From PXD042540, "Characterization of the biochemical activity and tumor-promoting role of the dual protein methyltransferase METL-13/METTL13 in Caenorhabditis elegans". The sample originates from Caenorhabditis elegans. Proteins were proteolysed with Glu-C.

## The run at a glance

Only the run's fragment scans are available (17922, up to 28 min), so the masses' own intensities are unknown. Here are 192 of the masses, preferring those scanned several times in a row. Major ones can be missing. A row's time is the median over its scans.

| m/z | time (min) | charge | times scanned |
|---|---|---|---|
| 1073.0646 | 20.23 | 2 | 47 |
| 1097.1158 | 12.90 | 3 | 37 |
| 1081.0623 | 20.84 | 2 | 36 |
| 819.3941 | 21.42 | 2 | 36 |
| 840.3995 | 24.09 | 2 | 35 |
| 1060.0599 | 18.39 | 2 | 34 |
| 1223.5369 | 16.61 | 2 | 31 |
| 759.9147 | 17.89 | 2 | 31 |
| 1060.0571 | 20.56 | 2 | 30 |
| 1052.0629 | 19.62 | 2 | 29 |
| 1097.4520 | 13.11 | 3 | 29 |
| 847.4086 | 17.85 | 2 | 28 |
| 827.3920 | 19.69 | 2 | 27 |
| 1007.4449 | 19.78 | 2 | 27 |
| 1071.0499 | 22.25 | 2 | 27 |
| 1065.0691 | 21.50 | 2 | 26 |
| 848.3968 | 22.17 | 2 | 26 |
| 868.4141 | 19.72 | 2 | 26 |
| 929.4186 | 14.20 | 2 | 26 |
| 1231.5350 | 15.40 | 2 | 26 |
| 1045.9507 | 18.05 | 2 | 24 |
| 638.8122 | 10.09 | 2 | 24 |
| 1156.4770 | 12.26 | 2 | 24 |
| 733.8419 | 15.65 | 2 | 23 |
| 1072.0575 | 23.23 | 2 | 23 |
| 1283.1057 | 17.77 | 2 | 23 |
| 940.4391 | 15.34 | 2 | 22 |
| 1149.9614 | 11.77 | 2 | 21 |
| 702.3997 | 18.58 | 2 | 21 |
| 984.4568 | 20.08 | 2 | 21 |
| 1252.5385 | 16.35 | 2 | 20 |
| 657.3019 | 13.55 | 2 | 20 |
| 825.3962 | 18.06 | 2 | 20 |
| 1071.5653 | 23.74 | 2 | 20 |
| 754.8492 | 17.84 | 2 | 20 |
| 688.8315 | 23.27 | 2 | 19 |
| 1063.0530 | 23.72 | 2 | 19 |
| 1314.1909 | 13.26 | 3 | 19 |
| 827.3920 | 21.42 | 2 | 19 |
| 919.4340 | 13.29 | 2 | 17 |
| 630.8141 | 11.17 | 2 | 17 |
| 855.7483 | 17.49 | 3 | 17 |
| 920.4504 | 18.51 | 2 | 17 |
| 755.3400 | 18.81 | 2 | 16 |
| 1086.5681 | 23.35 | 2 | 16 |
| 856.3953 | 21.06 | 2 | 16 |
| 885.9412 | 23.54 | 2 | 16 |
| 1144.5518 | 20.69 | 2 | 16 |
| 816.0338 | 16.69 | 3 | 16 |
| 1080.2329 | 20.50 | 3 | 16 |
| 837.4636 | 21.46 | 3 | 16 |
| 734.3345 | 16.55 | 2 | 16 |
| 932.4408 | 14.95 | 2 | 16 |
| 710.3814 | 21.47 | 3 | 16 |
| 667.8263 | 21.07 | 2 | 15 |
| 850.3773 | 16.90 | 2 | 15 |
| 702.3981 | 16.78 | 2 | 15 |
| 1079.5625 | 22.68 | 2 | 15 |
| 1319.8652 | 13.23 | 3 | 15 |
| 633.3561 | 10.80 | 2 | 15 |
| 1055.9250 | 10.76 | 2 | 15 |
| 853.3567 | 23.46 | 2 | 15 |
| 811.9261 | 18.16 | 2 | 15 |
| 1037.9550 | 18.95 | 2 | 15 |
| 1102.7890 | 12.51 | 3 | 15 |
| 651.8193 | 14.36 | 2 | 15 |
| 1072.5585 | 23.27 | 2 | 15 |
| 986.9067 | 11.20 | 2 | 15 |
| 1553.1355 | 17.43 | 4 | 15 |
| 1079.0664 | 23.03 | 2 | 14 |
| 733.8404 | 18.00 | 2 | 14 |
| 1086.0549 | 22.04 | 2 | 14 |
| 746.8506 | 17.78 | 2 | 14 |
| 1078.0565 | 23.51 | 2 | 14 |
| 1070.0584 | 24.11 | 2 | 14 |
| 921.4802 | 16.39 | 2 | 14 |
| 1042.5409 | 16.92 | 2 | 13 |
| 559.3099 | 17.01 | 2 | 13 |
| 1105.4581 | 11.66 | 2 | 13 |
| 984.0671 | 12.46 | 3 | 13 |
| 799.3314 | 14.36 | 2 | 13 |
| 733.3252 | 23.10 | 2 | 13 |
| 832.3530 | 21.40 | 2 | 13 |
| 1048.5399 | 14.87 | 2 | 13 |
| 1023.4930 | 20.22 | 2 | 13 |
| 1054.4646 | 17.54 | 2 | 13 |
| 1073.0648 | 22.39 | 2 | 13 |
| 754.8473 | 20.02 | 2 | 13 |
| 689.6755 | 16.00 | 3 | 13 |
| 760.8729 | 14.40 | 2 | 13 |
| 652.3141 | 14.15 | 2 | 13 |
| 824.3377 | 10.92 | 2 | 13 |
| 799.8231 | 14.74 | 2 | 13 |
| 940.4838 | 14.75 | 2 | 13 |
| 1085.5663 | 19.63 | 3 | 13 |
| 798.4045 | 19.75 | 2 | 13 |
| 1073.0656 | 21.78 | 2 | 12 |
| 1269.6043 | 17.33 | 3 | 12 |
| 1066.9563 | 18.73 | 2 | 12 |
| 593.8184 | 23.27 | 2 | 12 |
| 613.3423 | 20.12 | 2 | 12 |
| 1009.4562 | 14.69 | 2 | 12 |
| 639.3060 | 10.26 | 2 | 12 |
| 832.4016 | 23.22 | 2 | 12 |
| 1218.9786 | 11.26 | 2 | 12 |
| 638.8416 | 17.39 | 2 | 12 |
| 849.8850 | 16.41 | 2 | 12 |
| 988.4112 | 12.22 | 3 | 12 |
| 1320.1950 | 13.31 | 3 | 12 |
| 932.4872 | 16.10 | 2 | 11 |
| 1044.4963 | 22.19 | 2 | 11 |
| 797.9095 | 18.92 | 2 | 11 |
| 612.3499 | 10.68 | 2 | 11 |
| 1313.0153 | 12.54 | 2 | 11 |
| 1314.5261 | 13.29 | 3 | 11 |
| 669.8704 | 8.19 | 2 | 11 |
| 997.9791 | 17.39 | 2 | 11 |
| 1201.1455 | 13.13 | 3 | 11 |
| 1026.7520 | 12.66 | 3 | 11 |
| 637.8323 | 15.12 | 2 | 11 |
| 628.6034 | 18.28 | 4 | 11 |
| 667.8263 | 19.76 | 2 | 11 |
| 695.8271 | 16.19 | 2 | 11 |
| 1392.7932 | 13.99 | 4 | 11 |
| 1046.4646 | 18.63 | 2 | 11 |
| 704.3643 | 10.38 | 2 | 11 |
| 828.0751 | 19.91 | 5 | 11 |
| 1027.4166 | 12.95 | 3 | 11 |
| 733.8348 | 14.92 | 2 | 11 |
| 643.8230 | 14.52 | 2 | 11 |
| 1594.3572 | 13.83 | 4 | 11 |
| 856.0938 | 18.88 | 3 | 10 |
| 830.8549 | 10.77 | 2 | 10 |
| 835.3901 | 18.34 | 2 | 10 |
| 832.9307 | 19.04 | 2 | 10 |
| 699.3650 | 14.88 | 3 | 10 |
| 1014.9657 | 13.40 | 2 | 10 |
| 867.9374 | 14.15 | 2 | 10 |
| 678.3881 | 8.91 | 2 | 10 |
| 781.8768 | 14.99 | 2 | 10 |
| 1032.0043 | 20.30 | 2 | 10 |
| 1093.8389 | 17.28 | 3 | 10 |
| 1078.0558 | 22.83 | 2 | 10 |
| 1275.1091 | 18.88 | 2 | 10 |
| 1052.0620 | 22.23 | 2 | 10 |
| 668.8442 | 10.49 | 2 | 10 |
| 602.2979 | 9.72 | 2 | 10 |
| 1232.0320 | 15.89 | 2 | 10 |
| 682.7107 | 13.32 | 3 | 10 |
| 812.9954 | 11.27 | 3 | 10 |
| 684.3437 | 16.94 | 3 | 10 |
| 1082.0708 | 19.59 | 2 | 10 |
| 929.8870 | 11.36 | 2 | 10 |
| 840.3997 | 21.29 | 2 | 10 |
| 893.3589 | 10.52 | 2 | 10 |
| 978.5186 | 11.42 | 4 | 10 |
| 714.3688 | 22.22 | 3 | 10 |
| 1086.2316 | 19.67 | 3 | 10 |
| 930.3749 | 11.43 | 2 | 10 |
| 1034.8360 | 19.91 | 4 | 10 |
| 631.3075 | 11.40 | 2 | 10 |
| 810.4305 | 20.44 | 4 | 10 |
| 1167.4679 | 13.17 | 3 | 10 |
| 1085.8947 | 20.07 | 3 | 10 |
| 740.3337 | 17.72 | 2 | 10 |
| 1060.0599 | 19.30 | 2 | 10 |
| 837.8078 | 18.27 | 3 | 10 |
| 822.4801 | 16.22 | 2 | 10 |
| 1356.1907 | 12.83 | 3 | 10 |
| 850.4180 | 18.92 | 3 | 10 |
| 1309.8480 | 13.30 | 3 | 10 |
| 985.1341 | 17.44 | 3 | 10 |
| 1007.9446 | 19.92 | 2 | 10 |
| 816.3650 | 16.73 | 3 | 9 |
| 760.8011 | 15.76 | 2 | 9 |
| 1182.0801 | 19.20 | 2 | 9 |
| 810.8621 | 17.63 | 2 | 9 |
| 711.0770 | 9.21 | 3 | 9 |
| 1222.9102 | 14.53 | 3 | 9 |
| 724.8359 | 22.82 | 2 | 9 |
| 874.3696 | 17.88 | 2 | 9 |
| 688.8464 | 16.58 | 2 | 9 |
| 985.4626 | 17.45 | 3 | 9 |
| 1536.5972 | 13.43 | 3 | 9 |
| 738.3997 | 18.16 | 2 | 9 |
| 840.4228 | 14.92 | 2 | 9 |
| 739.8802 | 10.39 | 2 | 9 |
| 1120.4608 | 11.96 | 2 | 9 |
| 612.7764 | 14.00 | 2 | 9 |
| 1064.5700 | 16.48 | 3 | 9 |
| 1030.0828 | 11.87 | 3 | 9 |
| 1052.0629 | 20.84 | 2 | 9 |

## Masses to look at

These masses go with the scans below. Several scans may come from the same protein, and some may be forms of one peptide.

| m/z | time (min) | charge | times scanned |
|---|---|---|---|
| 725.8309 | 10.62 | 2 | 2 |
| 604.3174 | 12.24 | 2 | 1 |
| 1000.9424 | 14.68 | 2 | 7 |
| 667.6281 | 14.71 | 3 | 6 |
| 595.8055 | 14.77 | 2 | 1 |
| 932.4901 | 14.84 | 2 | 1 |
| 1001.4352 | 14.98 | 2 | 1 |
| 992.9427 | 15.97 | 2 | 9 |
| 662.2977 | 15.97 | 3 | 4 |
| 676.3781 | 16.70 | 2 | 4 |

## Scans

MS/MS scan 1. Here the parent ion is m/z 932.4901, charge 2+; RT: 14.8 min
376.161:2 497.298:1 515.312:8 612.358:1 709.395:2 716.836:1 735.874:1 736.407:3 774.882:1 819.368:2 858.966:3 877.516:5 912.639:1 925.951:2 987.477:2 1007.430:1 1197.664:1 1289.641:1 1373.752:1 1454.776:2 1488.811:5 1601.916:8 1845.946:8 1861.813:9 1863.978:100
Assignment: KVLSSPPPAPAPTSSAIDE, 90%
Fragment ions:
* 515.312 = b5
* 709.395 = b15++
* 736.407 = b16-NH3++
* 819.368 = y8
* 858.966 = b18++
* 877.516 = b9
* 987.477 = y10
* 1488.811 = b16
* 1601.916 = b17
* 1863.978 = precursor

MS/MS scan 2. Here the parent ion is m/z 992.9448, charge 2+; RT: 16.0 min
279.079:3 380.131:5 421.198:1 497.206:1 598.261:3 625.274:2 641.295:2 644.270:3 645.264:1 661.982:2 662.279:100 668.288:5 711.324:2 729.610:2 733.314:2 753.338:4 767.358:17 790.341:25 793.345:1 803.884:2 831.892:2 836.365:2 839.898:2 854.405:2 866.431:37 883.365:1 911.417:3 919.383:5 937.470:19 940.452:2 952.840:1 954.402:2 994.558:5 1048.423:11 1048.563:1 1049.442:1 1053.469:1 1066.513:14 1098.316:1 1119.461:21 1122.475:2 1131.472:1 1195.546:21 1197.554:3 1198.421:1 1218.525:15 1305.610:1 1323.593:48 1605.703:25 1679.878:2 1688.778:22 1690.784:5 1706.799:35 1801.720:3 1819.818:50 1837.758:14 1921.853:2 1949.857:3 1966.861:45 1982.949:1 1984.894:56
Assignment: PPTEDQVVAEEQPNATME, 90%
Fragment ions:
* 644.270 = y6-H2O
* 645.264 = y6-NH3
* 662.279 = y6
* 668.288 = b6
* 767.358 = b7
* 790.341 = y7
* 866.431 = b8
* 919.383 = y8
* 937.470 = b9
* 1048.423 = y9
* 1066.513 = b10
* 1119.461 = y10
* 1195.546 = b11
* 1218.525 = y11
* 1305.610 = b12-H2O
* 1323.593 = b12
* 1688.778 = b16-H2O
* 1706.799 = b16
* 1819.818 = b17-H2O

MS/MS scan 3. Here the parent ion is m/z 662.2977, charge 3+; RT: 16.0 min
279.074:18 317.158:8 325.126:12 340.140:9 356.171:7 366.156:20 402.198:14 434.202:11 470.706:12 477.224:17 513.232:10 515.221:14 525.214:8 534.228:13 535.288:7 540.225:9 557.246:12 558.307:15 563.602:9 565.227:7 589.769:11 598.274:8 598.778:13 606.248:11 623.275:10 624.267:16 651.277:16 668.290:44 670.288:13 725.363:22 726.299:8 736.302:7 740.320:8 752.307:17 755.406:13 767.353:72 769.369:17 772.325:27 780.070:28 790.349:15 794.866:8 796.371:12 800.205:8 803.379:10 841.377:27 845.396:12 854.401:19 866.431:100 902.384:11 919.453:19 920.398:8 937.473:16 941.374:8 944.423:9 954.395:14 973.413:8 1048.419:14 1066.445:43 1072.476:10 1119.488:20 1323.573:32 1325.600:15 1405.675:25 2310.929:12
The same neutral mass as scan 2, in a different charge state and at about the same time. The peaks in common include scan 2's b6, b7, b8, b9, y7 and y9.
Assignment: PPTEDQVVAEEQPNATME, 90%
Fragment ions:
* 540.225 = b5
* 565.227 = y5
* 668.290 = b6
* 767.353 = b7
* 772.325 = y7-H2O
* 790.349 = y7
* 866.431 = b8
* 919.453 = b9-H2O
* 937.473 = b9
* 1048.419 = y9

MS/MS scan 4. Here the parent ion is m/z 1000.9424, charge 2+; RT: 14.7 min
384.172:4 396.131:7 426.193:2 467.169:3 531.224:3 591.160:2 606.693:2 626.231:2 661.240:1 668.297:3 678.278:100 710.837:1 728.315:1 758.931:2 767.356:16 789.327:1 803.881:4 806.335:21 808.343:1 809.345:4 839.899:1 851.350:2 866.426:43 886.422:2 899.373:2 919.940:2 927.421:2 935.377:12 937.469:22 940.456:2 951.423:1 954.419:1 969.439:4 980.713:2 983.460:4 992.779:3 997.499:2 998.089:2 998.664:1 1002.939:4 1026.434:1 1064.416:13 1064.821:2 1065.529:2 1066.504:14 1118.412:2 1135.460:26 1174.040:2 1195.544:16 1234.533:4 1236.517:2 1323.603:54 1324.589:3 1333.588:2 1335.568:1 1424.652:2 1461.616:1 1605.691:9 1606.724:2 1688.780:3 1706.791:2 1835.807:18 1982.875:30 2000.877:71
Compared with scan 2, the neutral mass is about 16.00 Da heavier. The peaks in common include that scan's b6, b7, b8, b9, b10, b11, b12 and b16. Moved by the same mass: that scan's y6 to 678.278, y7 to 806.335, y8 to 935.377, y9 to 1064.416, y10 to 1135.460.
Assignment: PPTEDQVVAEEQPNATM[+15.9949]E, 90%
Fragment ions:
* 531.224 = int. PNATM[+15.9949]
* 661.240 = y6-NH3
* 668.297 = b6
* 678.278 = y6
* 767.356 = b7
* 806.335 = y7
* 866.426 = b8
* 935.377 = y8
* 937.469 = b9
* 1064.416 = y9
* 1066.504 = b10
* 1135.460 = y10
* 1195.544 = b11
* 1234.533 = y11
* 1323.603 = b12
* 1333.588 = y12
* 1688.780 = b16-H2O
* 1706.791 = b16
* 1835.807 = b17-H2O
* 2000.877 = precursor

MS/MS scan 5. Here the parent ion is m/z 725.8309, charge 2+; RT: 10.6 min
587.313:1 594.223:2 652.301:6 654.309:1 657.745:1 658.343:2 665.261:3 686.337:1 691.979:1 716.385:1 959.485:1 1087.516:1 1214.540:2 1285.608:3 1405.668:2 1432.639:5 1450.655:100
Assignment: IEKDTAGAATETDE, 90%
Fragment ions:
* 587.313 = b5
* 594.223 = y5
* 652.301 = b13++
* 658.343 = b6
* 665.261 = y6
* 1087.516 = b11
* 1285.608 = b13-H2O
* 1450.655 = precursor

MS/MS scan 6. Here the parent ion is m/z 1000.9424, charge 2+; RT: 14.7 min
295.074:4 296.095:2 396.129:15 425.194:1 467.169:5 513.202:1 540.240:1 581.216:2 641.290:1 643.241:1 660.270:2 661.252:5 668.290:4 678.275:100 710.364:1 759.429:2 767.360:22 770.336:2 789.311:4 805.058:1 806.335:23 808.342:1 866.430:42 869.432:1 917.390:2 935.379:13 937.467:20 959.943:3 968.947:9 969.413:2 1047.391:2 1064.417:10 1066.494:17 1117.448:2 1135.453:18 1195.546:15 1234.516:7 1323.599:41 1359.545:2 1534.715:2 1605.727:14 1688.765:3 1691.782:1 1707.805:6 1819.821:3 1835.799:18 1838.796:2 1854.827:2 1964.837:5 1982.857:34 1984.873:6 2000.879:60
Same precursor as scan 4 and at about the same time. Recurring here: scan 4's b11, b12, y6, y7, y8, y9, y10 and y11.
Assignment: PPTEDQVVAEEQPNATM[+15.9949]E, 99%
Fragment ions:
* 540.240 = b5
* 581.216 = y5
* 660.270 = y6-H2O
* 661.252 = y6-NH3
* 668.290 = b6
* 678.275 = y6
* 767.360 = b7
* 789.311 = y7-NH3
* 806.335 = y7
* 866.430 = b8
* 935.379 = y8
* 937.467 = b9
* 968.947 = precursor-CH4SO++
* 1047.391 = y9-NH3
* 1064.417 = y9
* 1066.494 = b10
* 1117.448 = y10-H2O
* 1135.453 = y10
* 1195.546 = b11
* 1234.516 = y11
* 1323.599 = b12
* 1534.715 = b14
* 1605.727 = b15
* 1688.765 = b16-H2O
* 1835.799 = b17-H2O
* 2000.879 = precursor

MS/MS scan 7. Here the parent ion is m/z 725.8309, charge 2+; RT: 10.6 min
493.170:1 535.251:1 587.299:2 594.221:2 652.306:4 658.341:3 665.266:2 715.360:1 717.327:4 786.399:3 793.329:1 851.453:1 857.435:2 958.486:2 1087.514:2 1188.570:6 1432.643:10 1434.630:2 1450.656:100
The same precursor as scan 5 and at about the same time. Recurring here: that scan's b5, b6, b11, b13++, y5 and y6.
Assignment: IEKDTAGAATETDE, 99%
Fragment ions:
* 493.170 = y4
* 535.251 = b11-H2O++
* 587.299 = b5
* 594.221 = y5
* 652.306 = b13++
* 658.341 = b6
* 665.266 = y6
* 715.360 = b7
* 717.327 = precursor-NH3++
* 786.399 = b8
* 793.329 = y8
* 857.435 = b9
* 958.486 = b10
* 1087.514 = b11
* 1188.570 = b12
* 1450.656 = precursor

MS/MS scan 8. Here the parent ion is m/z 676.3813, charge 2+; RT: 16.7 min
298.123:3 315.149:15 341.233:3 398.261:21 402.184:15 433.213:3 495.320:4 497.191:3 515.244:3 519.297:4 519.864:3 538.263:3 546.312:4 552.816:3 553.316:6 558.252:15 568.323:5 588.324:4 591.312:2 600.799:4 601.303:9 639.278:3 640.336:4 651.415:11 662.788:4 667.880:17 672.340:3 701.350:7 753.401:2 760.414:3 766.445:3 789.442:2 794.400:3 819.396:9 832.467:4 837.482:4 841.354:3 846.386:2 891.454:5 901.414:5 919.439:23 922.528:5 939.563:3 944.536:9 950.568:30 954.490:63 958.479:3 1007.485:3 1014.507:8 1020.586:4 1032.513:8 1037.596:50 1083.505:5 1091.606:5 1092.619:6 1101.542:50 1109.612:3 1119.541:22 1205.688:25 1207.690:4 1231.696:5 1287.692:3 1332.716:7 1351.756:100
Assignment: GKVLPGVDALSPAQ, 99%
Fragment ions:
* 519.297 = b11++
* 651.415 = b7
* 701.350 = y7
* 766.445 = b8
* 837.482 = b9
* 950.568 = b10
* 954.490 = y10
* 1037.596 = b11
* 1205.688 = b13
* 1351.756 = precursor

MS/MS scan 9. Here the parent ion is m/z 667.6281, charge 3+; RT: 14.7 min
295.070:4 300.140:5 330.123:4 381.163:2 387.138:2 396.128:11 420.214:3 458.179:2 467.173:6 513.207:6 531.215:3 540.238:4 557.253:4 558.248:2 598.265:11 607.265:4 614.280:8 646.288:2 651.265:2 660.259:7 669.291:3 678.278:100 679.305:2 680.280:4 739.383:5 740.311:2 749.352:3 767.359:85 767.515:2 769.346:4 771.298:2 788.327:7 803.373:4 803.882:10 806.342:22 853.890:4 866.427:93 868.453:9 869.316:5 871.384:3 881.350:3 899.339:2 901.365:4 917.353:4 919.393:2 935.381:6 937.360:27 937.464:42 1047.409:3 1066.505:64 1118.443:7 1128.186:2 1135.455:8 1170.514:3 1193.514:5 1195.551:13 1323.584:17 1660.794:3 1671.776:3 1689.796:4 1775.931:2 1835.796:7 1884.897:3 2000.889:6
The same neutral mass as scan 4, at another charge and at about the same time. Recurring here: that scan's b8, b9, b10, b11, y6, y7, y8 and y10.
Assignment: PPTEDQVVAEEQPNATM[+15.9949]E, 90%
Fragment ions:
* 540.238 = b5
* 614.280 = y6-CH4SO
* 651.265 = b6-NH3
* 660.259 = y6-H2O
* 678.278 = y6
* 749.352 = b7-H2O
* 767.359 = b7
* 788.327 = y7-H2O
* 806.342 = y7
* 866.427 = b8
* 871.384 = y8-CH4SO
* 935.381 = y8
* 937.464 = b9
* 1047.409 = y9-NH3
* 1066.505 = b10
* 1118.443 = y10-NH3
* 1135.455 = y10
* 1195.551 = b11
* 1835.796 = b17-H2O
* 2000.889 = precursor

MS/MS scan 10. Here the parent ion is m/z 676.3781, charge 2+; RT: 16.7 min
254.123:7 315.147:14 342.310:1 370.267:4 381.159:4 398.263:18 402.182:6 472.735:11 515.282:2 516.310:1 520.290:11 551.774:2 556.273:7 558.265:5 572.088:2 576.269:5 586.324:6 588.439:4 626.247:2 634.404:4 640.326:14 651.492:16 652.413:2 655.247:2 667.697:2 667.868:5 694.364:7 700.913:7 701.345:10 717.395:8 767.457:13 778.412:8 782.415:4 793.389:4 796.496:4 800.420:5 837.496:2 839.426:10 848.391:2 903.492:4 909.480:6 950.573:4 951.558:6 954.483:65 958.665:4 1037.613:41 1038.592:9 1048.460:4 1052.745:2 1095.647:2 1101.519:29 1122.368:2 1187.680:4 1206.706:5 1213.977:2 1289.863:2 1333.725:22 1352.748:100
Same precursor as scan 8 and at about the same time. The peaks in common include that scan's b9, b10, b11, y7 and y10.
Assignment: GKVLPGVDALSPAQ, 99%
Fragment ions:
* 515.282 = y5
* 586.324 = y6
* 634.404 = b7-NH3
* 667.868 = precursor-NH3++
* 701.345 = y7
* 782.415 = y8-H2O
* 800.420 = y8
* 837.496 = b9
* 839.426 = y9-H2O
* 950.573 = b10
* 954.483 = y10
* 1037.613 = b11
* 1187.680 = b13-H2O

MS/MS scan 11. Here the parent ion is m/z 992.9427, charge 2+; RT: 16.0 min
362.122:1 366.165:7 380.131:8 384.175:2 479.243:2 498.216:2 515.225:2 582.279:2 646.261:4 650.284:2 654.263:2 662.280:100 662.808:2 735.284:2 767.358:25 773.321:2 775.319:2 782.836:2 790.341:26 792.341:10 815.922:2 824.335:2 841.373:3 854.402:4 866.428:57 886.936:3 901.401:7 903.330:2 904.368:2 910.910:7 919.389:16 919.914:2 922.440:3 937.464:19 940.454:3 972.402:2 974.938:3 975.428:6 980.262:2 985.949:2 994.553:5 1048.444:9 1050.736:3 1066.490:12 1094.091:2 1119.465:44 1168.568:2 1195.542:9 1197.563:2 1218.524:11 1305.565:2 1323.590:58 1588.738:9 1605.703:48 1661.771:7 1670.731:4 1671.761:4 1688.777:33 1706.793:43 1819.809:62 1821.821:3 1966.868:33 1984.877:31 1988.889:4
The same neutral mass as scan 3, in a different charge state and at about the same time. The peaks in common include scan 3's b7, b8, b9 and y7.
Assignment: PPTEDQVVAEEQPNATME, 90%
Fragment ions:
* 515.225 = int. PNATM
* 650.284 = b6-H2O
* 662.280 = y6
* 767.358 = b7
* 773.321 = y7-NH3
* 790.341 = y7
* 866.428 = b8
* 919.389 = y8
* 937.464 = b9
* 1048.444 = y9
* 1066.490 = b10
* 1119.465 = y10
* 1195.542 = b11
* 1218.524 = y11
* 1323.590 = b12
* 1588.738 = b15-NH3
* 1688.777 = b16-H2O
* 1706.793 = b16
* 1819.809 = b17-H2O
* 1984.877 = precursor

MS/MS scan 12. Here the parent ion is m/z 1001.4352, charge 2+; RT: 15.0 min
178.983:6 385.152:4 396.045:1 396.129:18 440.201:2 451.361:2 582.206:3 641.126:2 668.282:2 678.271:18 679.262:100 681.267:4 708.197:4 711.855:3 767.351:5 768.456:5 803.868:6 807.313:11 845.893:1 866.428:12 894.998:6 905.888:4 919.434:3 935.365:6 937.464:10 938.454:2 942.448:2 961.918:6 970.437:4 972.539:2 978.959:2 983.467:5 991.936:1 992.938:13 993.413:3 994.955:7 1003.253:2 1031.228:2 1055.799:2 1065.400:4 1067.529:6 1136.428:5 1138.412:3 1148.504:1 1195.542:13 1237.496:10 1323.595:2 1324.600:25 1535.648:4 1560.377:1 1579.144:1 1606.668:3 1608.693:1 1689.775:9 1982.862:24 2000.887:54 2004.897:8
Compared with scan 4, the neutral mass is about 0.99 Da heavier. The peaks in common include scan 4's b6, b7, b8, b9, b11 and b12. Moved by the same mass: that scan's y6 to 679.262, y7 to 807.313, y9 to 1065.400, y10 to 1136.428.
Assignment: PPTEDQVVAEEQPN[+0.9840]ATM[+15.9949]E, 80%; PPTEDQVVAEEQ[+0.9840]PNATM[+15.9949]E, 5%
Positional isomers that this scan does not fully resolve.
Fragment ions (first sequence):
* 582.206 = y5
* 668.282 = b6
* 679.262 = y6
* 767.351 = b7
* 807.313 = y7
* 866.428 = b8
* 919.434 = b9-H2O
* 937.464 = b9
* 992.938 = precursor-NH3++
* 1065.400 = y9
* 1136.428 = y10
* 1195.542 = b11
* 1323.595 = b12
* 1689.775 = b16-H2O

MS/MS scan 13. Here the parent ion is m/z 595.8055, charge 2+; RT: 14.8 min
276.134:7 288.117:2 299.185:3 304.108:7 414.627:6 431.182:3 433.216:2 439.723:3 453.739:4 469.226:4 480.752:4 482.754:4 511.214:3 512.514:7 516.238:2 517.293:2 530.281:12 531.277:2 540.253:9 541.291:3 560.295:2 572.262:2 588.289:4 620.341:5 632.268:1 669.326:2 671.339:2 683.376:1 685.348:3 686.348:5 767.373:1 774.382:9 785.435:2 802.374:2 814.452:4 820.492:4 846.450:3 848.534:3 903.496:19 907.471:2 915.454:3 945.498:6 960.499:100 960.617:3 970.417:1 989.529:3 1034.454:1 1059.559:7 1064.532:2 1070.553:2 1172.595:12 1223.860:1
Assignment: MVGGLDTQIKE, 98%
Fragment ions:
* 480.752 = y9++
* 517.293 = y4
* 530.281 = y10++
* 802.374 = b8
* 846.450 = y7
* 915.454 = b9
* 960.499 = y9
* 1059.559 = y10

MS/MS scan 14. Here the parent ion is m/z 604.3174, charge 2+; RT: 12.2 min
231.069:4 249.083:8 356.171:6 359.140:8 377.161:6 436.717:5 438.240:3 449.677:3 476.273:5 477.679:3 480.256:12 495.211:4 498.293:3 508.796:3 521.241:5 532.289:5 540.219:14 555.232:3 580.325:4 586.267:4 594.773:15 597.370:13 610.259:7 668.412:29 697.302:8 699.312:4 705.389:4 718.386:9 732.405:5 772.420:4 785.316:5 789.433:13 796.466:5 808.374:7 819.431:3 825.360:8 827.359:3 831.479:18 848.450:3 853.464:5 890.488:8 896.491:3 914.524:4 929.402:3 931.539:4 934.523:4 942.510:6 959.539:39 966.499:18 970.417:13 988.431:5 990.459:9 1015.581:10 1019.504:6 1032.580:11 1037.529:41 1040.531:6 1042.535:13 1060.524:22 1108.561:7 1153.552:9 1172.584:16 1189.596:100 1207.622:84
Assignment: VAANKLAYQTE, 99%
Fragment ions:
* 377.161 = y3
* 597.370 = b6
* 668.412 = b7
* 831.479 = b8
* 931.539 = a9
* 942.510 = b9-NH3
* 959.539 = b9
* 966.499 = y8
* 1019.504 = y9-H2O
* 1037.529 = y9
* 1108.561 = y10

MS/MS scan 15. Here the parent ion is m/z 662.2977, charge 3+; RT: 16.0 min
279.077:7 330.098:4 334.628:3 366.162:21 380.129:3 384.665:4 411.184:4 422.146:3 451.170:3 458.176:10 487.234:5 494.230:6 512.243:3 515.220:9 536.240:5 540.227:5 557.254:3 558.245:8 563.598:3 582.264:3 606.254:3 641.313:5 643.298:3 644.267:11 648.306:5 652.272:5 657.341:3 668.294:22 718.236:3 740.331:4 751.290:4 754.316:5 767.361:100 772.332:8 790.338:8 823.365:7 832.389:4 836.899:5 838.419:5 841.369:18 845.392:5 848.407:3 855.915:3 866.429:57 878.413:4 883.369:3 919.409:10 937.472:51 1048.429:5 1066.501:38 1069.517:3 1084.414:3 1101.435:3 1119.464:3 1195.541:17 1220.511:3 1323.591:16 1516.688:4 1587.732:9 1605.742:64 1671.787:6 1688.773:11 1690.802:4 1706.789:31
Same precursor as scan 3 and at about the same time. Recurring here: scan 3's b5, b6, b7, b8, b9, y7 and y9.
Assignment: PPTEDQVVAEEQPNATME, 99%
Fragment ions:
* 540.227 = b5
* 644.267 = y6-H2O
* 668.294 = b6
* 767.361 = b7
* 772.332 = y7-H2O
* 790.338 = y7
* 848.407 = b8-H2O
* 866.429 = b8
* 937.472 = b9
* 1048.429 = y9
* 1066.501 = b10
* 1101.435 = y10-H2O
* 1119.464 = y10
* 1195.541 = b11
* 1323.591 = b12
* 1516.688 = b14-H2O
* 1587.732 = b15-H2O
* 1605.742 = b15
* 1688.773 = b16-H2O
* 1706.789 = b16

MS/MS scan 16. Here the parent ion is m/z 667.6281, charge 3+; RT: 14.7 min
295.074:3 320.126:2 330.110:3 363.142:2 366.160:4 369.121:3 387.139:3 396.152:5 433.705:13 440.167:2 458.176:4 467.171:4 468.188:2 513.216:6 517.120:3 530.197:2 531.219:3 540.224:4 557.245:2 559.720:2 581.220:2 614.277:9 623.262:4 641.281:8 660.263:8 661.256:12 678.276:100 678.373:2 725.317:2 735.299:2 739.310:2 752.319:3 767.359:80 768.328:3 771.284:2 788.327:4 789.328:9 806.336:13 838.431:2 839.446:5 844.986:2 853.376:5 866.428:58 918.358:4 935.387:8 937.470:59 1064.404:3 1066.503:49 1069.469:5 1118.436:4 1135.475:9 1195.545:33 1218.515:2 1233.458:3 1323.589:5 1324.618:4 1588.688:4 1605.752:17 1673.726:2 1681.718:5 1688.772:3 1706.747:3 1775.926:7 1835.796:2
The same precursor as scan 9 and at about the same time. The peaks in common include that scan's b8, b9, b10, b11, y6, y7, y8 and y10.
Assignment: PPTEDQVVAEEQPNATM[+15.9949]E, 99%
Fragment ions:
* 320.126 = int. ATM[+15.9949]
* 540.224 = b5
* 581.220 = y5
* 614.277 = y6-CH4SO
* 660.263 = y6-H2O
* 661.256 = y6-NH3
* 678.276 = y6
* 767.359 = b7
* 788.327 = y7-H2O
* 806.336 = y7
* 838.431 = a8
* 866.428 = b8
* 918.358 = y8-NH3
* 935.387 = y8
* 937.470 = b9
* 1064.404 = y9
* 1066.503 = b10
* 1118.436 = y10-NH3
* 1135.475 = y10
* 1195.545 = b11
* 1323.589 = b12
* 1588.688 = b15-NH3
* 1605.752 = b15
* 1688.772 = b16-H2O
* 1835.796 = b17-H2O

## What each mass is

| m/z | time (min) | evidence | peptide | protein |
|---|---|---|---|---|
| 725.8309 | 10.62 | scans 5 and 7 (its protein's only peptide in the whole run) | IEKDTAGAATETDE | pqn-27 (rests on one peptide) |
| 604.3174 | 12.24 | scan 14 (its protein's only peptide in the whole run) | VAANKLAYQTE | F07F6.4 (rests on one peptide) |
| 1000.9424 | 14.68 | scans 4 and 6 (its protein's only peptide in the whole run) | PPTEDQVVAEEQPNATM[+15.9949]E | unc-87 (rests on one peptide) |
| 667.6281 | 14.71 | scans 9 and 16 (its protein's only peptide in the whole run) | PPTEDQVVAEEQPNATM[+15.9949]E | unc-87 (rests on one peptide) |
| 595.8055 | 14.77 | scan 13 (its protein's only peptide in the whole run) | MVGGLDTQIKE | AAA+ ATPase domain-containing protein (Q8MXF1) (rests on one peptide) |
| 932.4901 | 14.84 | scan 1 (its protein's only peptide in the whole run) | KVLSSPPPAPAPTSSAIDE | scpl-4 (rests on one peptide) |
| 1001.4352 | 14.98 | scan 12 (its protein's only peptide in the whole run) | PPTEDQVVAEEQPN[+0.9840]ATM[+15.9949]E (site uncertain) | unc-87 (rests on one peptide) |
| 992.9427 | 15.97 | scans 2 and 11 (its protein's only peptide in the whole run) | PPTEDQVVAEEQPNATME | unc-87 (rests on one peptide) |
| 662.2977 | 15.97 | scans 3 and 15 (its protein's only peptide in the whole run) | PPTEDQVVAEEQPNATME | unc-87 (rests on one peptide) |
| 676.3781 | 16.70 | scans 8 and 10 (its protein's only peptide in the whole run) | GKVLPGVDALSPAQ | pgk-1 (rests on one peptide) |